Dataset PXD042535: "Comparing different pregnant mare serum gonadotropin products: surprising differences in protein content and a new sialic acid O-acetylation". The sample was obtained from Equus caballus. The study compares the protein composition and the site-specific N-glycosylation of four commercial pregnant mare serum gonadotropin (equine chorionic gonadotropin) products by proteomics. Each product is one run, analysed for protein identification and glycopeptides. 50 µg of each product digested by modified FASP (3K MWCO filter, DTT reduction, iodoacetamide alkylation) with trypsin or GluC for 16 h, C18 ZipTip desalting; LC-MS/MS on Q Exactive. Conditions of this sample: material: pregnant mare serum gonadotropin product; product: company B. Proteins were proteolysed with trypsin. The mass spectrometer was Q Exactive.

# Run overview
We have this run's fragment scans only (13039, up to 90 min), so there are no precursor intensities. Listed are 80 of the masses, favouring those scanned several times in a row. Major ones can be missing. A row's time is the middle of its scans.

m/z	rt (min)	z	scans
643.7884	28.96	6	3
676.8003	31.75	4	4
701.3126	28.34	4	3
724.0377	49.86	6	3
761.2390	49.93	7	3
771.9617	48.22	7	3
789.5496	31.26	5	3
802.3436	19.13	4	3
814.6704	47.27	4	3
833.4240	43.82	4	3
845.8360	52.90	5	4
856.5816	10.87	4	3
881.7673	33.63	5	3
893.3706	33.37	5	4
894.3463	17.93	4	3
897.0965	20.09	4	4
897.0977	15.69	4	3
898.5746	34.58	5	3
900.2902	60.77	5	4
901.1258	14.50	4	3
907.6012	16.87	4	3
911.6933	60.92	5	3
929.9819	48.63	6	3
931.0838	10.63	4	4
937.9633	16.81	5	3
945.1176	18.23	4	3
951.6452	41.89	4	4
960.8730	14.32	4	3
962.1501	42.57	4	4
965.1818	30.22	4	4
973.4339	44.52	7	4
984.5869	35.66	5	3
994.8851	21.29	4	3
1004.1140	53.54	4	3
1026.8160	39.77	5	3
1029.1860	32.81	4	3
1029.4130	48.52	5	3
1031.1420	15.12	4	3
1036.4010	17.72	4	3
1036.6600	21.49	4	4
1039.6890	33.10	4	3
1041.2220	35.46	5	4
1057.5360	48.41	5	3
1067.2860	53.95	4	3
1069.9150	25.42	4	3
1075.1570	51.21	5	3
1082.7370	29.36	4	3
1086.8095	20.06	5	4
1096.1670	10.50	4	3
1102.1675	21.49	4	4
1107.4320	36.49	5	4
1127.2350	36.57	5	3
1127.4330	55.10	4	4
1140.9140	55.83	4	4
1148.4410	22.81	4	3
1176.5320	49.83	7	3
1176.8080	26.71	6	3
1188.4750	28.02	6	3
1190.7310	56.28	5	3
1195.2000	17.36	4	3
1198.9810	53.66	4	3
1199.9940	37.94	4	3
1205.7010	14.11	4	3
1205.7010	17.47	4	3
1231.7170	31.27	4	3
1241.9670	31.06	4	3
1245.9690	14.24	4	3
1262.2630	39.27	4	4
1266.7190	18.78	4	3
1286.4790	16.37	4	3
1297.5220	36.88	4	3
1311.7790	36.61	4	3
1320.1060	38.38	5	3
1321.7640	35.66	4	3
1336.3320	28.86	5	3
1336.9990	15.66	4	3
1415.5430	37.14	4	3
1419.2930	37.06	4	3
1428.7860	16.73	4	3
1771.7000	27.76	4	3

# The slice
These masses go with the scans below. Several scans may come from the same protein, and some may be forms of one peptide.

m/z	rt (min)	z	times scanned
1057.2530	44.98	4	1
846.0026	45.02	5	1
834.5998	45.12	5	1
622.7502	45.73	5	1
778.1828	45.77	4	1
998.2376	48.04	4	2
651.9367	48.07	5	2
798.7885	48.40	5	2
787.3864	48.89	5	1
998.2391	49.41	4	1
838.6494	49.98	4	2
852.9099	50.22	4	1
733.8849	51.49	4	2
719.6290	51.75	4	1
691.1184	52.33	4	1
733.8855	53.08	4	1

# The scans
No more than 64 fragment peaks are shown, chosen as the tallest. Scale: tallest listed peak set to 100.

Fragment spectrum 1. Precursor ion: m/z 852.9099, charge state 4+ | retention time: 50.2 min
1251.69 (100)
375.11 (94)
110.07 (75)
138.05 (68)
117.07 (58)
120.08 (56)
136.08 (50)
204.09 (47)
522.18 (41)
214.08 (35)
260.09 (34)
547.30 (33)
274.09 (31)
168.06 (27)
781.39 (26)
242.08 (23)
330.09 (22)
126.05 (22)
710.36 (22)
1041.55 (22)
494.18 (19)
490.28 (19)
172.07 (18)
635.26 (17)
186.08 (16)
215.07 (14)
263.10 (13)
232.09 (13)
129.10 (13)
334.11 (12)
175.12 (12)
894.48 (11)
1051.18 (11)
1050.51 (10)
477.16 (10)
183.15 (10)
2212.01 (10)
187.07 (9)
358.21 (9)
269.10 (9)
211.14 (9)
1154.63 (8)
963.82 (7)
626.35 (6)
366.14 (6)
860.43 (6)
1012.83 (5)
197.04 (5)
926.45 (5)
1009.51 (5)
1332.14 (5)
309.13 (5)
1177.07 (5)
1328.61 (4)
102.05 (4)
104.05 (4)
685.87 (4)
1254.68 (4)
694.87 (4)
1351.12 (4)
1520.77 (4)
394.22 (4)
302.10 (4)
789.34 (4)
Best candidate: (cam)-SDDFLLGNHGYDNALAEMHPIFLAYGPAFR
Confidence: leaning
From: Ectonucleotide pyrophosphatase/phosphodiesterase family member 5 (ENPP5, A0A3Q2HFH0), if the peptide is right
Ions assigned:
102.05	immonium E
104.05	immonium M
110.07	immonium H
117.07	a1
120.08	immonium F
136.08	immonium Y
172.07	int(GN)
175.12	y1
183.15	int(PI-CO)
211.14	int(PI)
232.09	a2
242.08	b2-H2O
260.09	b2
263.10	int(DF)
269.10	int(MH)
309.13	int(GNH)
358.21	int(PIF)
375.11	b3
490.28	y4
494.18	a4
522.18	b4
547.30	y5
626.35	y11 2+
635.26	b5
694.87	y12 2+
710.36	y6
781.39	y7
860.43	y15 2+
894.48	y8
1009.51	y18 2+
1041.55	y9
1050.51	y28 3+
1154.63	y10
1177.07	y21 2+
1251.69	y11

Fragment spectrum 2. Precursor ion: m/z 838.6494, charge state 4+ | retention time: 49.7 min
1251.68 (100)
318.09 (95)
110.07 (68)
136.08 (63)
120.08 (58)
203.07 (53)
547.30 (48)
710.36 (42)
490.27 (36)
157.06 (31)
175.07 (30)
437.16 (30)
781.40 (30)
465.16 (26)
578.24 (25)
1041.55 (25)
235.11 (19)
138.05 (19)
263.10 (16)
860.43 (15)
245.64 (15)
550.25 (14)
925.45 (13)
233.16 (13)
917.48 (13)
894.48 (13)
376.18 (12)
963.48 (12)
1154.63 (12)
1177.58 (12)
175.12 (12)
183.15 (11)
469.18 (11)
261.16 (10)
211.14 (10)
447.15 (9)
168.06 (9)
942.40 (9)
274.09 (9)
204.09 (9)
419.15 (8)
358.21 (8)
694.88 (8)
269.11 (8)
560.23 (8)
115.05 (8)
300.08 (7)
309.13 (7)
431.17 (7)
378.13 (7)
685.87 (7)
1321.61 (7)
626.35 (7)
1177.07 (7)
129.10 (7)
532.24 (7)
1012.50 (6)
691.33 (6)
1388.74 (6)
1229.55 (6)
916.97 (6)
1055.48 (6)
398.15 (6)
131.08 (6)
Best candidate: SDDFLLGNHGYDNALAEMHPIFLAYGPAFR
Confidence: confident
From: Ectonucleotide pyrophosphatase/phosphodiesterase family member 5 (ENPP5, A0A3Q2HFH0)
Ions assigned:
110.07	immonium H
120.08	immonium F
136.08	immonium Y
175.07	a2
175.12	y1
183.15	int(PI-CO)
203.07	b2
211.14	int(PI)
233.16	int(FL-CO)
235.11	int(AY)
245.64	y4 2+
261.16	int(FL)
263.10	int(DF)
269.11	int(MH)
300.08	b3-H2O
309.13	int(GNH)
318.09	b3
358.21	int(PIF)
376.18	int(DFL)
378.13	int(DDF)
398.15	int(EMH)
437.16	a4
447.15	b4-H2O
465.16	b4
469.18	int(AEMH)
490.27	y4
547.30	y5
550.25	a5
560.23	b5-H2O
578.24	b5
626.35	y11 2+
691.33	b6
694.88	y12 2+
710.36	y6
781.40	y7
860.43	y15 2+
894.48	y8
916.97	y16 2+
917.48	y16 2+ iso1
925.45	y25 3+
1041.55	y9
1154.63	y10
1177.07	y21 2+
1177.58	y21 2+ iso1
1229.55	b22 2+
1251.68	y11
1321.61	b24 2+
1388.74	y12

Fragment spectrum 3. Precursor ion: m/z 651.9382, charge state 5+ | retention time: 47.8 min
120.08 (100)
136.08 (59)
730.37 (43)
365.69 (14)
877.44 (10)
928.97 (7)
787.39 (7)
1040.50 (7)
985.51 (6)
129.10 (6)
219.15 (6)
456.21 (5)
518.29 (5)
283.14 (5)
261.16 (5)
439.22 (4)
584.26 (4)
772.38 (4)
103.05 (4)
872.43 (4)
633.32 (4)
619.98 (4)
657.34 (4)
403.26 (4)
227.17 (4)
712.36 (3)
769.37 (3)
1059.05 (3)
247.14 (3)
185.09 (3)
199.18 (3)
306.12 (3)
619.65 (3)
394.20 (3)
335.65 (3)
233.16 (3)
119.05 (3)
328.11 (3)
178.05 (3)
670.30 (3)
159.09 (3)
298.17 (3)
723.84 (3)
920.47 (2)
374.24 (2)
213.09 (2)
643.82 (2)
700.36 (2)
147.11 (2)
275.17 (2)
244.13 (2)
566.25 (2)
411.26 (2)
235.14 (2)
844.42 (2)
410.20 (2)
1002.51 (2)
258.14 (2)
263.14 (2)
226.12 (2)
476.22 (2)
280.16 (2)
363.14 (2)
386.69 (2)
Best candidate: LPESERLPC(cam)SENHLALALNRLC(cam)VLH(cam)EK
Confidence: doubtful
Also possible: LPESERLPC(cam)SENH(cam)LALALNRLC(cam)VLHEK, doubtful
Too few site-determining ions to place the modification firmly.
From: Albumin (ALB, P35747), if the peptide is right
Ions assigned for the leading candidate:
129.10	y1-H2O
147.11	y1
258.14	y2-H2O
712.36	b6

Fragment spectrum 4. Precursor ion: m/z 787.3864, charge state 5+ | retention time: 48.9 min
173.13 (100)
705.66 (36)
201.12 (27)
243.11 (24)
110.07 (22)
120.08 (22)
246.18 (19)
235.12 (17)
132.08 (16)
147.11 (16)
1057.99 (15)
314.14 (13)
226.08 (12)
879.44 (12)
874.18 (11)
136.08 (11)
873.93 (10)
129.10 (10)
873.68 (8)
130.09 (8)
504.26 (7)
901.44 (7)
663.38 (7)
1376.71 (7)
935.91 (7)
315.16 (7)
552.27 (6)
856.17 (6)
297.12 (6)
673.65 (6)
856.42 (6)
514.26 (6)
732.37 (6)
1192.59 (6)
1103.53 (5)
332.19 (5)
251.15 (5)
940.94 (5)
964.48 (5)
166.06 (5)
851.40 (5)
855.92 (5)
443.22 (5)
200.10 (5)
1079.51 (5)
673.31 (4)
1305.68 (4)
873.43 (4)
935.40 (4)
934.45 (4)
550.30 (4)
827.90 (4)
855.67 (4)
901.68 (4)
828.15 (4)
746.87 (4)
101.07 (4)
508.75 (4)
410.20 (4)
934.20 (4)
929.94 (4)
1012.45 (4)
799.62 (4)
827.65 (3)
Best candidate: SLNQALLDLHALGSAQADPHLC(cam)DFLESHFLDEEVK
Confidence: fairly confident
From: Ferritin light chain (FTL, P02791)
Ions assigned:
101.07	immonium Q
110.07	immonium H
120.08	immonium F
129.10	y1-H2O
130.09	y1-NH3
147.11	y1
173.13	a2
200.10	int(QA)
201.12	b2
235.12	int(PH)
243.11	int(NQ)
246.18	y2
251.15	int(LH)
314.14	int(NQA)
315.16	b3
443.22	b4
504.26	y4
508.75	y8 2+
514.26	b5
552.27	y9 2+
673.31	y16 3+
673.65	y16 3+ iso1
705.66	y17 3+
732.37	y6
746.87	y12 2+
879.44	y7
940.94	y15 2+
1057.99	y17 2+
1103.53	y9

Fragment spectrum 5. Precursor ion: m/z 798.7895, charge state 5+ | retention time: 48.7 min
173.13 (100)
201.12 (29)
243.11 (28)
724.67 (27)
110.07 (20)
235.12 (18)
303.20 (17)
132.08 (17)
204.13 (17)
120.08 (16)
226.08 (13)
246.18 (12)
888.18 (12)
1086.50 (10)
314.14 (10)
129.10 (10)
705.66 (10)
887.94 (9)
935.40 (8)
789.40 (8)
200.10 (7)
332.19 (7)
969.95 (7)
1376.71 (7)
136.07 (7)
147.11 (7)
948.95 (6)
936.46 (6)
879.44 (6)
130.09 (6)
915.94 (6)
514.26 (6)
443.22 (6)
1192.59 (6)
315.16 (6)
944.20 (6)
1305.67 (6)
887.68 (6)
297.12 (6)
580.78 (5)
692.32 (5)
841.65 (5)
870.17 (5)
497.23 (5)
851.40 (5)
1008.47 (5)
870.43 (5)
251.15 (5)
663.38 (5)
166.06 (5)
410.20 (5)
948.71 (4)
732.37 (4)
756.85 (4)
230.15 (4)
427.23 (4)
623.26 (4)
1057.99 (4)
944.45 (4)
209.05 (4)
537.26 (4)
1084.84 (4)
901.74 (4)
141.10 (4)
Best candidate: SLNQALLDLHALGSAQADPHLC(cam)DFLESH(cam)FLDEEVK
Confidence: doubtful
From: Ferritin light chain (FTL, P02791), if the peptide is right
Ions assigned:
110.07	immonium H
120.08	immonium F
129.10	y1-H2O
130.09	y1-NH3
147.11	y1
173.13	a2
200.10	int(QA)
201.12	b2
235.12	int(PH)
243.11	int(NQ)
246.18	y2
251.15	int(LH)
314.14	int(NQA)
315.16	b3
427.23	int(LNQA)
443.22	b4
497.23	b5-NH3
514.26	b5
537.26	y8 2+
580.78	y9 2+
623.26	int(PHLC(cam)D)
692.32	y16 3+
724.67	y17 3+
732.37	y6
879.44	y7
1086.50	y17 2+

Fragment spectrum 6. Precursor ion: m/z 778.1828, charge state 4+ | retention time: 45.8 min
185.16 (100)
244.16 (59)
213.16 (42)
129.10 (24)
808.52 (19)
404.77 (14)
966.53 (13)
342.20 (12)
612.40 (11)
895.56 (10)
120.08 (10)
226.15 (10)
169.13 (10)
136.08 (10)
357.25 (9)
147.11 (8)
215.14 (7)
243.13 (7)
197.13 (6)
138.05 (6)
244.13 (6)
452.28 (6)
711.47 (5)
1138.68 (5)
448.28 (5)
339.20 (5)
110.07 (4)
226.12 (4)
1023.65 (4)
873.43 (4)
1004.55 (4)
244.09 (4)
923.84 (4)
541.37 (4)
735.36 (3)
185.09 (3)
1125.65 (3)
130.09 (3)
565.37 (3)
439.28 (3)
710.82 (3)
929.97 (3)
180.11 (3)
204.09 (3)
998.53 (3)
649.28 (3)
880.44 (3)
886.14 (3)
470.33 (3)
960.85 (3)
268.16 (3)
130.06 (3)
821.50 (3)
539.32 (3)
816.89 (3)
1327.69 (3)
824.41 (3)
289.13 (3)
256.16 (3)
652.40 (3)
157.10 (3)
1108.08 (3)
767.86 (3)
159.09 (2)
Best candidate: VIELDQYLDKDHYILIDKSPVAAILPK
Confidence: confident
From: Ectonucleotide pyrophosphatase/phosphodiesterase family member 5 (ENPP5, A0A3Q2HFH0)
Ions assigned:
110.07	immonium H
129.10	y1-H2O
130.09	y1-NH3
136.08	immonium Y
147.11	y1
157.10	int(SP-CO)
169.13	int(PV-CO)
185.09	int(SP)
185.16	a2
197.13	int(PV)
213.16	b2
215.14	int(IE-CO)
226.15	y2-H2O
243.13	int(IE)
244.09	int(DQ)
244.13	int(DK)
244.16	y2
256.16	int(AAI)
268.16	int(PVA)
339.20	int(PVAA)
342.20	b3
357.25	y3
404.77	y8 2+
439.28	y9-H2O 2+
448.28	y9 2+
452.28	int(PVAAI)
470.33	y4
541.37	y5
565.37	int(PVAAIL)
612.40	y6
711.47	y7
735.36	b12 2+
808.52	y8
816.89	b13 2+
873.43	b14 2+
895.56	y9
929.97	b15 2+
966.53	y25 3+
1023.65	y10
1108.08	b18 2+
1138.68	y11

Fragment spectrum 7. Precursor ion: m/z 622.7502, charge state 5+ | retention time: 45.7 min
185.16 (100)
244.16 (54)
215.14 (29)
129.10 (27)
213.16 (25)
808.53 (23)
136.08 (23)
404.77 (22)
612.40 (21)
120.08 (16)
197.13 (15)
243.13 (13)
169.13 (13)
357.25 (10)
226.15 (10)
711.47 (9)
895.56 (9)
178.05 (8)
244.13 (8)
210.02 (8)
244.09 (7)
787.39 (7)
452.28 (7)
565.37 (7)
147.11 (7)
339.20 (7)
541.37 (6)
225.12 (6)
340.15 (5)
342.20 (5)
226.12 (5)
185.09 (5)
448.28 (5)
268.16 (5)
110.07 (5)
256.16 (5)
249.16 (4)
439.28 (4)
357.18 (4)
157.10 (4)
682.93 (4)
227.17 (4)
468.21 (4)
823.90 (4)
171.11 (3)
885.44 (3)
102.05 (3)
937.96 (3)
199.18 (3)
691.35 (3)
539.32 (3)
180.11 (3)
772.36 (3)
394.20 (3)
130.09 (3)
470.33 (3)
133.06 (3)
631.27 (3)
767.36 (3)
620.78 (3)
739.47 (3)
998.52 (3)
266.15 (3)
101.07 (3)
The same neutral mass as scan 6, in a different charge state and at about the same time. The peaks in common include that scan's y4, y5, y6, y7, y8, y8 2+, y9 and y9 2+.
Best candidate: VIELDQYLDKDHYILIDKSPVAAILPK
Confidence: confident
From: Ectonucleotide pyrophosphatase/phosphodiesterase family member 5 (ENPP5, A0A3Q2HFH0)
Ions assigned:
101.07	immonium Q
102.05	immonium E
110.07	immonium H
129.10	y1-H2O
130.09	y1-NH3
136.08	immonium Y
147.11	y1
157.10	int(SP-CO)
169.13	int(PV-CO)
171.11	int(VA)
185.09	int(SP)
185.16	a2
197.13	int(PV)
199.18	int(IL-CO)
213.16	b2
215.14	int(IE-CO)
225.12	int(IE-H2O)
226.15	y2-H2O
227.17	int(IL)
243.13	int(IE)
244.09	int(DQ)
244.13	int(DK)
244.16	y2
256.16	int(AAI)
268.16	int(PVA)
339.20	int(PVAA)
342.20	b3
357.18	int(LDQ)
357.25	y3
404.77	y8 2+
439.28	y9-H2O 2+
448.28	y9 2+
452.28	int(PVAAI)
470.33	y4
541.37	y5
565.37	int(PVAAIL)
612.40	y6
682.93	y13 2+
711.47	y7
739.47	y14 2+
808.53	y8
895.56	y9

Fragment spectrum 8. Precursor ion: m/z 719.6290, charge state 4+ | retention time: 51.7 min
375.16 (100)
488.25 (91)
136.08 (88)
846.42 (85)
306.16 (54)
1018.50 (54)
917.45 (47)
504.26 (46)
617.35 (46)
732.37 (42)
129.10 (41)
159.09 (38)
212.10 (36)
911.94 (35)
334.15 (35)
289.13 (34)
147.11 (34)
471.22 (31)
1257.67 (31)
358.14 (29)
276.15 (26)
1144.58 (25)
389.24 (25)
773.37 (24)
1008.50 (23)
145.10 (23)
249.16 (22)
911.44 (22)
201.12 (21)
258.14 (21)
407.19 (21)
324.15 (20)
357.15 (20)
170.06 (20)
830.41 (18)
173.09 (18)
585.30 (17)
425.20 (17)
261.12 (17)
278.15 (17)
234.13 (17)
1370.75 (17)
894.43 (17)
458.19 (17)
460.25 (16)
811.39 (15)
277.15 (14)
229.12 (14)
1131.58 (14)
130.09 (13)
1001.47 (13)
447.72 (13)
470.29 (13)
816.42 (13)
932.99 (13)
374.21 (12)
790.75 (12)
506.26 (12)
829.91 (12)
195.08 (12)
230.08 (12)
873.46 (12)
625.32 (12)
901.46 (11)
Best candidate: NPYLPPETVTYLKDILTANDIDIEK
Confidence: confident
From: Apolipoprotein D (APOD, A0A9L0SZP4)
Ions assigned:
129.10	y1-H2O
130.09	y1-NH3
136.08	immonium Y
145.10	int(TA-CO)
147.11	y1
173.09	int(TA)
195.08	b2-NH3
201.12	int(TV)
212.10	b2
229.12	int(DI)
230.08	int(ND)
249.16	int(YL-CO)
258.14	y2-H2O
261.12	int(PY)
276.15	y2
277.15	int(YL)
324.15	int(PPE)
357.15	b3-H2O
358.14	b3-NH3
374.21	int(PYL)
375.16	b3
389.24	y3
425.20	int(PPET)
458.19	int(NDID)
460.25	a4
470.29	int(LKDI)
471.22	b4-NH3
488.25	b4
504.26	y4
585.30	b5
617.35	y5
625.32	int(PPETVT)
732.37	y6
811.39	b7
816.42	b14 2+
846.42	y7
873.46	y15-H2O 2+
894.43	b8-H2O
917.45	y8
932.99	y16 2+
1001.47	y9-NH3
1018.50	y9
1131.58	y10

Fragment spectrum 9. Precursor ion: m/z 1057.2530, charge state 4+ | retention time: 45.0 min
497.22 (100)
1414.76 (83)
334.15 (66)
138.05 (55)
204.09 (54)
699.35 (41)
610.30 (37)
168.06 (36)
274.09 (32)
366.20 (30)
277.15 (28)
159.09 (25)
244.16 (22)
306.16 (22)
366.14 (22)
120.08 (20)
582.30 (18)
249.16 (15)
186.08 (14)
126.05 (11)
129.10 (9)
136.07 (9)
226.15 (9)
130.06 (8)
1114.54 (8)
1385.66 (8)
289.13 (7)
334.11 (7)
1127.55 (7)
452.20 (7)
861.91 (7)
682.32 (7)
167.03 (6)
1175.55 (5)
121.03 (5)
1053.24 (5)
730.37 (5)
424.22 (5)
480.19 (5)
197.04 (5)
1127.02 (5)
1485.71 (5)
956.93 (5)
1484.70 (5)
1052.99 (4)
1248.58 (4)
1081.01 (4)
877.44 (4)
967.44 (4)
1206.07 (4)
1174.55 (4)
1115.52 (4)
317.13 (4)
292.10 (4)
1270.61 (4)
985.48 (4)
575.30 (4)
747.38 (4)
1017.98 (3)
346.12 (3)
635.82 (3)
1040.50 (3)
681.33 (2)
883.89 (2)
Best candidate: (cam)-KPEVTC(cam)VVVDLGHDDPDVQFTWFVDGVETHTATTEPK
Confidence: doubtful
Also possible: KPEVTC(cam)VVVDLGH(cam)DDPDVQFTWFVDGVETHTATTEPK, doubtful
Too few site-determining ions to place the modification firmly.
From: Immunoglobulin heavy constant mu (IGHM, H9GZQ9), if the peptide is right
Ions assigned for the leading candidate:
120.08	immonium F
129.10	y1-H2O
159.09	immonium W
226.15	y2-H2O
244.16	y2
424.22	y12 3+
575.30	y5
635.82	y12 2+
730.37	y7-NH3
747.38	y7
967.44	b17 2+
985.48	y9
1052.99	precursor-NH3 4+
1053.24	precursor-NH3 4+ iso1
1081.01	b19 2+
1114.54	y10
1270.61	y12
1385.66	y13
1484.70	y14
1485.71	y14 iso1

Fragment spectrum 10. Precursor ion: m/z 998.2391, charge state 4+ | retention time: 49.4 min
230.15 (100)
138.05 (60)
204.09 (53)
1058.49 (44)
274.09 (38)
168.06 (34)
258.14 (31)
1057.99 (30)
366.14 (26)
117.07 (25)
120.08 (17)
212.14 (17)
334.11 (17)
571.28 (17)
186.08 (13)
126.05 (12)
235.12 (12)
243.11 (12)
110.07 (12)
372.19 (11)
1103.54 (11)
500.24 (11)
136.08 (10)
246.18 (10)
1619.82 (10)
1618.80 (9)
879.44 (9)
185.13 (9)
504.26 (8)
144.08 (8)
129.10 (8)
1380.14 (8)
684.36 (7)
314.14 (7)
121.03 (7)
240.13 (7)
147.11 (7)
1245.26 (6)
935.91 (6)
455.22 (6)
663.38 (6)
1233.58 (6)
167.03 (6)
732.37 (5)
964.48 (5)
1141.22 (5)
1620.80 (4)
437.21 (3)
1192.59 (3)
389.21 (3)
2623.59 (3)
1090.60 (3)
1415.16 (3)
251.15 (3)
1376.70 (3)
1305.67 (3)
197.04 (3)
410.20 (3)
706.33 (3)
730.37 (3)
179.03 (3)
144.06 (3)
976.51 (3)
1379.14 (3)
Best candidate: (cam)-SLNQALLDLHALGSAQADPHLC(cam)DFLESHFLDEEVK
Confidence: doubtful
From: Ferritin light chain (FTL, P02791), if the peptide is right
Ions assigned:
110.07	immonium H
117.07	a1
120.08	immonium F
129.10	y1-H2O
147.11	y1
230.15	a2
240.13	b2-H2O
246.18	y2
258.14	b2
314.14	int(NQA)
372.19	b3
437.21	int(DLHA)
500.24	b4
504.26	y4
571.28	b5
684.36	b6
732.37	y6
879.44	y7
1057.99	y17 2+
1058.49	y17 2+ iso1
1103.54	y9
1379.14	y24 2+

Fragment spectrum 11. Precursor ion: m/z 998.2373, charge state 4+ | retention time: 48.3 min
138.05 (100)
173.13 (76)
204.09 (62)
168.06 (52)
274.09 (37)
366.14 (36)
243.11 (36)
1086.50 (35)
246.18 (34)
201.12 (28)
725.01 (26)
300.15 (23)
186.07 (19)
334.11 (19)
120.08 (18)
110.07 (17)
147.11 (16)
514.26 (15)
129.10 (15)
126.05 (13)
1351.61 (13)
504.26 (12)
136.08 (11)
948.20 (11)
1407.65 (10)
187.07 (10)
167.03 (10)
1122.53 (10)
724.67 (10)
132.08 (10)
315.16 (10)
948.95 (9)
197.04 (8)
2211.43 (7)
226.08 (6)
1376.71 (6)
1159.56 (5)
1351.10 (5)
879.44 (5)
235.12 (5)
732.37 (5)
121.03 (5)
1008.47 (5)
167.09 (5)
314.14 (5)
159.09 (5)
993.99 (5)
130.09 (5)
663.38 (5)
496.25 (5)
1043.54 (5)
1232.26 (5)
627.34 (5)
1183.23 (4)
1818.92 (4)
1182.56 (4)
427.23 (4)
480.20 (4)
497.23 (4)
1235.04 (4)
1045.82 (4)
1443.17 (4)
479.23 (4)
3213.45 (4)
Best candidate: SLNQALLDLHALGSAQADPHLC(cam)DFLESH(cam)FLDEEVK
Confidence: doubtful
Also possible: SLNQALLDLHALGSAQADPH(cam)LC(cam)DFLESHFLDEEVK, doubtful
Too few site-determining ions to place the modification firmly.
From: Ferritin light chain (FTL, P02791), if the peptide is right
Ions assigned for the leading candidate:
110.07	immonium H
120.08	immonium F
129.10	y1-H2O
130.09	y1-NH3
147.11	y1
173.13	a2
201.12	b2
246.18	y2
314.14	int(NQA)
315.16	b3
427.23	int(LNQA)
496.25	b5-H2O
497.23	b5-NH3
504.26	y4
514.26	b5
627.34	b6
724.67	y17 3+
732.37	y6
879.44	y7
948.20	y33 4+
1045.82	y27 3+
1086.50	y17 2+
1159.56	y30 3+
1183.23	y31 3+
1235.04	y20-NH3 2+
1351.10	y23 2+
1351.61	y23 2+ iso1
1407.65	y24 2+
1443.17	y25 2+
1818.92	b18

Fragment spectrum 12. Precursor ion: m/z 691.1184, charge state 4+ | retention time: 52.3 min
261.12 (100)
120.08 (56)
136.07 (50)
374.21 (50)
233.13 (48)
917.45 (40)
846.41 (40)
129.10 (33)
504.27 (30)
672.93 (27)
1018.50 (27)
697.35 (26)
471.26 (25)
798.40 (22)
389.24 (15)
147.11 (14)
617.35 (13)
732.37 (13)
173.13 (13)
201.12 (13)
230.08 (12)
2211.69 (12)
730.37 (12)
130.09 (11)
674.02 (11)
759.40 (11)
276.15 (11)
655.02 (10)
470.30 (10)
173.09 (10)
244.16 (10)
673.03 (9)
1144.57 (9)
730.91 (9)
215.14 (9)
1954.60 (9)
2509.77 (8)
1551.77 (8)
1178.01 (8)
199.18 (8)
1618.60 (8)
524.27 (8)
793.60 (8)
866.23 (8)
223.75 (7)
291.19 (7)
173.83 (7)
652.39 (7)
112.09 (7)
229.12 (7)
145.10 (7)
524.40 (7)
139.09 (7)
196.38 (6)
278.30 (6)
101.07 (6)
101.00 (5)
Against scan 8, this peptide measures about 114.04 Da lighter. The peaks in common include that scan's y2, y3, y4, y5, y6, y7, y8 and y9. Shifted by that mass, divided by the ion's charge: scan 8's b3 to 261.12 (b2 here), b4 to 374.21 (b3 here), b5 to 471.26 (b4 here), b7 to 697.35 (b6 here), b14 2+ to 759.40 (b13 2+ here).
Best candidate: PYLPPETVTYLKDILTANDIDIEK
Confidence: confident
From: Apolipoprotein D (APOD, A0A9L0SZP4)
Ions assigned:
129.10	y1-H2O
130.09	y1-NH3
136.07	immonium Y
145.10	int(TA-CO)
147.11	y1
173.09	int(TA)
173.13	int(TV-CO)
201.12	int(TV)
215.14	int(LT)
229.12	int(DI)
230.08	int(ND)
233.13	a2
261.12	b2
276.15	y2
374.21	b3
389.24	y3
470.30	int(LKDI)
471.26	b4
504.27	y4
524.27	int(PPETV)
617.35	y5
697.35	b6
732.37	y6
759.40	b13 2+
798.40	b7
846.41	y7
917.45	y8
1018.50	y9

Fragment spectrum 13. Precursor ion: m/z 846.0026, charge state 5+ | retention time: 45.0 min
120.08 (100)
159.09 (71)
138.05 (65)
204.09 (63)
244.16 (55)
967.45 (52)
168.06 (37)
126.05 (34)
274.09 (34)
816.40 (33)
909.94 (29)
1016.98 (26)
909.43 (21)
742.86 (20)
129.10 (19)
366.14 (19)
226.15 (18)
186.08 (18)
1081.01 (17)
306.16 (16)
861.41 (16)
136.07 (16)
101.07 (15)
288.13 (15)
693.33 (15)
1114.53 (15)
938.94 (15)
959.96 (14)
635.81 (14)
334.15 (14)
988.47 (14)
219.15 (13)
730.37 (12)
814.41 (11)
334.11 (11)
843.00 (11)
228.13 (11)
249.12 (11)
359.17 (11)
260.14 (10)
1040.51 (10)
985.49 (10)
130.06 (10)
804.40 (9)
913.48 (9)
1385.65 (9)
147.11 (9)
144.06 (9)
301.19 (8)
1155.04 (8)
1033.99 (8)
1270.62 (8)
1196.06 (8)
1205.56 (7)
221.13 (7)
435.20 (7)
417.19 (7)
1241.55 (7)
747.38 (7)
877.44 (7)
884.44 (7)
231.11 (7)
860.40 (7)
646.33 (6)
Best candidate: KPEVTC(cam)VVVDLGH(cam)DDPDVQFTWFVDGVETHTATTEPK
Confidence: tentative
Also possible: KPEVTC(cam)VVVD(cam)LGHDDPDVQFTWFVDGVETHTATTEPK, doubtful; KPEVTC(cam)VVVDLGHD(cam)DPDVQFTWFVDGVETHTATTEPK, doubtful; KPEVTC(cam)VVVDLGHDD(cam)PDVQFTWFVDGVETHTATTEPK, doubtful
Too few site-determining ions to place the modification firmly.
From: Immunoglobulin heavy constant mu (IGHM, H9GZQ9), if the peptide is right
Ions assigned for the leading candidate:
101.07	immonium Q
120.08	immonium F
129.10	y1-H2O
147.11	y1
159.09	immonium W
221.13	int(FT-CO)
226.15	b2
228.13	int(VQ)
231.11	int(FT-H2O)
244.16	y2
249.12	int(FT)
260.14	int(TW-CO)
288.13	int(TW)
306.16	int(WF-CO)
334.15	int(WF)
359.17	int(C(cam)VV)
417.19	int(FTW-H2O)
435.20	int(FTW)
635.81	y12 2+
646.33	y6
693.33	y13 2+
742.86	y14 2+
747.38	y7
814.41	b7
816.40	y15 2+
861.41	b15 2+
884.44	y8
909.43	y16 2+
909.94	b16 2+
913.48	b8
959.96	y17 2+
967.45	b17 2+
985.49	y9
1016.98	b18 2+
1081.01	b19 2+
1114.53	y10
1196.06	b21-H2O 2+
1270.62	y12
1385.65	y13

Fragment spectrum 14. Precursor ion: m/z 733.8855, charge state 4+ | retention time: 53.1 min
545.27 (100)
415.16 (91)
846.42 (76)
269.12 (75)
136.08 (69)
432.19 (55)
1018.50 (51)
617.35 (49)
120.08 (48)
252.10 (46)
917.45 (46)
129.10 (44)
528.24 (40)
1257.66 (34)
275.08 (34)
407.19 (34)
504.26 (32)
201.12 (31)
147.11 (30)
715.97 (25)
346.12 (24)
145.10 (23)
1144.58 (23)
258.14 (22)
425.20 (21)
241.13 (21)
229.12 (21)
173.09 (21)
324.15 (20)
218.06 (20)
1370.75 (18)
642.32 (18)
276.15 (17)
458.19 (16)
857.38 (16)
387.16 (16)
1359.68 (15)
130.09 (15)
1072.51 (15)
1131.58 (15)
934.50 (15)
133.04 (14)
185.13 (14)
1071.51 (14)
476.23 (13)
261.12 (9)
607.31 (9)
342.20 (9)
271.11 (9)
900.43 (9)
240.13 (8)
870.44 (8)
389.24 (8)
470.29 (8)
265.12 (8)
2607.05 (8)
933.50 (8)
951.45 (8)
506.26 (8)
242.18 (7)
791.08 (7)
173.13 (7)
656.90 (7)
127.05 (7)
Best candidate: (cam)-NPYLPPETVTYLKDILTANDIDIEK
Confidence: doubtful
From: Apolipoprotein D (APOD, A0A9L0SZP4), if the peptide is right
Ions assigned:
129.10	y1-H2O
130.09	y1-NH3
136.08	immonium Y
145.10	int(TA-CO)
147.11	y1
173.09	int(TA)
173.13	int(TV-CO)
201.12	int(TV)
229.12	int(DI)
241.13	a2
242.18	int(LK)
252.10	b2-NH3
258.14	y2-H2O
261.12	int(PY)
265.12	int(TY)
269.12	b2
276.15	y2
324.15	int(PPE)
342.20	int(DIL)
389.24	y3
415.16	b3-NH3
425.20	int(PPET)
432.19	b3
458.19	int(NDID)
470.29	int(LKDI)
504.26	y4
528.24	b4-NH3
545.27	b4
617.35	y5
642.32	b5
846.42	y7
900.43	y8-NH3
917.45	y8
951.45	b8-H2O
1018.50	y9
1131.58	y10
1359.68	y12

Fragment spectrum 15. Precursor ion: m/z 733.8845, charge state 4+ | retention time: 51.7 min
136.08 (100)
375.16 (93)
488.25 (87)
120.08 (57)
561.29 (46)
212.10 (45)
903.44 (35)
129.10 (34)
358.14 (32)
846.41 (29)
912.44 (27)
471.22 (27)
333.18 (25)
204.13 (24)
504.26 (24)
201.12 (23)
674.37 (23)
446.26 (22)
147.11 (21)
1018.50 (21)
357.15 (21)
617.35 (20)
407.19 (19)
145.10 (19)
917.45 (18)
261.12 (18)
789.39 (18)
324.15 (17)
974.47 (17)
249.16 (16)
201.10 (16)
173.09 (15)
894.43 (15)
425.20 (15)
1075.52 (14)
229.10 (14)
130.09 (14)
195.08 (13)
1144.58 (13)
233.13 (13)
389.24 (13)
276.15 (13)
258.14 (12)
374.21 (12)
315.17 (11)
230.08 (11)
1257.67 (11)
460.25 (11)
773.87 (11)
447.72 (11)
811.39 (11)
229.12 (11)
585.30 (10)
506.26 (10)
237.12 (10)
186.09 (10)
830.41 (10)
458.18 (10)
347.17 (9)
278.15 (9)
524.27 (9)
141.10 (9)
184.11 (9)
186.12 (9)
Best candidate: NPYLPPETVTYLKDILTANDIDIE(cam)K
Confidence: doubtful
Also possible: NPYLPPETVTYLKDILTAND(cam)IDIEK, doubtful; NPYLPPETVTYLKDILTANDID(cam)IEK, doubtful
Too few site-determining ions to place the modification firmly.
From: Apolipoprotein D (APOD, A0A9L0SZP4), if the peptide is right
Ions assigned for the leading candidate:
129.10	y1-H2O
130.09	y1-NH3
136.08	immonium Y
145.10	int(TA-CO)
147.11	y1
173.09	int(TA)
184.11	a2
186.09	int(AN)
195.08	b2-NH3
201.12	int(TV)
212.10	b2
229.12	int(DI)
230.08	int(ND)
233.13	int(PY-CO)
261.12	int(PY)
315.17	y2-H2O
324.15	int(PPE)
333.18	y2
347.17	a3
357.15	b3-H2O
358.14	b3-NH3
374.21	int(PYL)
375.16	b3
425.20	int(PPET)
446.26	y3
458.18	int(NDID)
460.25	a4
471.22	b4-NH3
488.25	b4
524.27	int(PPETV)
561.29	y4
585.30	b5
674.37	y5
789.39	y6
811.39	b7
894.43	b8-H2O
903.44	y7
912.44	b8
974.47	y8
1075.52	y9

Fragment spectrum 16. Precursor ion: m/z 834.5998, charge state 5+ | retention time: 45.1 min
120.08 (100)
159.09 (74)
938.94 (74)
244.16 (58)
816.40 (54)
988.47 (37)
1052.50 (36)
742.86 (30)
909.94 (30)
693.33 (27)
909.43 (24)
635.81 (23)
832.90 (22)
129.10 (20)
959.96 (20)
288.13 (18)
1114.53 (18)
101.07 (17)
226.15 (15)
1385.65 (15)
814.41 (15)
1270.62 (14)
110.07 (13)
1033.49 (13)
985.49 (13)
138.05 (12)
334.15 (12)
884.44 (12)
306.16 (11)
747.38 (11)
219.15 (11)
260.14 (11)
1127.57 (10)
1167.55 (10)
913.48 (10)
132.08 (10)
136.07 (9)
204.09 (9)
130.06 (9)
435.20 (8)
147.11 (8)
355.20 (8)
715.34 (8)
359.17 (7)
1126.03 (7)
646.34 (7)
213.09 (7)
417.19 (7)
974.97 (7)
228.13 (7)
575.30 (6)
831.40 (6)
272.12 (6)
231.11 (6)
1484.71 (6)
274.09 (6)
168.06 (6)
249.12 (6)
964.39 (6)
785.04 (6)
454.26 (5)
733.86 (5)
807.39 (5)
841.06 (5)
Best candidate: KPEVTC(cam)VVVDLGHDDPDVQFTWFVDGVETHTATTEPK
Confidence: confident
From: Immunoglobulin heavy constant mu (IGHM, H9GZQ9)
Ions assigned:
101.07	immonium Q
110.07	immonium H
120.08	immonium F
129.10	y1-H2O
147.11	y1
159.09	immonium W
213.09	int(DP)
226.15	b2
228.13	int(VQ)
231.11	int(FT-H2O)
244.16	y2
249.12	int(FT)
260.14	int(TW-CO)
272.12	int(VDG)
288.13	int(TW)
306.16	int(WF-CO)
334.15	int(WF)
355.20	b3
417.19	int(FTW-H2O)
435.20	int(FTW)
454.26	b4
575.30	y5
635.81	y12 2+
646.34	y6
693.33	y13 2+
715.34	b6
733.86	y14-H2O 2+
742.86	y14 2+
747.38	y7
807.39	y15-H2O 2+
814.41	b7
816.40	y15 2+
832.90	b15 2+
884.44	y8
909.43	y16 2+
909.94	y16 2+ iso1
913.48	b8
938.94	b17 2+
959.96	y17 2+
985.49	y9
988.47	b18 2+
1033.49	y18 2+
1052.50	b19 2+
1114.53	y10
1126.03	b20 2+
1127.57	b10
1167.55	b21-H2O 2+
1270.62	y12
1385.65	y13
1484.71	y14

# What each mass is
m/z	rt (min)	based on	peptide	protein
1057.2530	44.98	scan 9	(cam)-KPEVTC(cam)VVVDLGHDDPDVQFTWFVDGVETHTATTEPK (only a guess)	IGHM, if the peptide is right
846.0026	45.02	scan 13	KPEVTC(cam)VVVDLGH(cam)DDPDVQFTWFVDGVETHTATTEPK (only a guess)	IGHM, if the peptide is right
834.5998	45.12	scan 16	KPEVTC(cam)VVVDLGHDDPDVQFTWFVDGVETHTATTEPK	IGHM
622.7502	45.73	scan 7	VIELDQYLDKDHYILIDKSPVAAILPK	ENPP5
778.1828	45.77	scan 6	VIELDQYLDKDHYILIDKSPVAAILPK	ENPP5
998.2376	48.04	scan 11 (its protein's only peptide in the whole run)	SLNQALLDLHALGSAQADPHLC(cam)DFLESH(cam)FLDEEVK (only a guess)	FTL, if the peptide is right (rests on one peptide)
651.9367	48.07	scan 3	LPESERLPC(cam)SENHLALALNRLC(cam)VLH(cam)EK (only a guess)	ALB, if the peptide is right
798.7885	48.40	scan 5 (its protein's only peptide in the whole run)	SLNQALLDLHALGSAQADPHLC(cam)DFLESH(cam)FLDEEVK (only a guess)	FTL, if the peptide is right (rests on one peptide)
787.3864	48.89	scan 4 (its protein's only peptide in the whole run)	SLNQALLDLHALGSAQADPHLC(cam)DFLESHFLDEEVK	FTL (rests on one peptide)
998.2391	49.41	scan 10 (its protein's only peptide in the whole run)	(cam)-SLNQALLDLHALGSAQADPHLC(cam)DFLESHFLDEEVK (only a guess)	FTL, if the peptide is right (rests on one peptide)
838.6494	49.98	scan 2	SDDFLLGNHGYDNALAEMHPIFLAYGPAFR	ENPP5
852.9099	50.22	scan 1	(cam)-SDDFLLGNHGYDNALAEMHPIFLAYGPAFR (uncertain)	ENPP5, if the peptide is right
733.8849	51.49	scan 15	NPYLPPETVTYLKDILTANDIDIE(cam)K (only a guess)	APOD, if the peptide is right
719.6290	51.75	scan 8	NPYLPPETVTYLKDILTANDIDIEK	APOD
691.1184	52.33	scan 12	PYLPPETVTYLKDILTANDIDIEK	APOD
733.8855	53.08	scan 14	(cam)-NPYLPPETVTYLKDILTANDIDIEK (only a guess)	APOD, if the peptide is right

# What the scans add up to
- Scans 2, 6 and 7: 2 peptides of Ectonucleotide pyrophosphatase/phosphodiesterase family member 5 (ENPP5, A0A3Q2HFH0). These scans cover residues 249-275 and 331-360 of its 477 residues. Scan 1 may belong here too.
- Scans 8 and 12: 2 peptides of Apolipoprotein D (APOD, A0A9L0SZP4). These scans cover residues 250-274 of its 287 residues. Scans 14 and 15 may belong here too.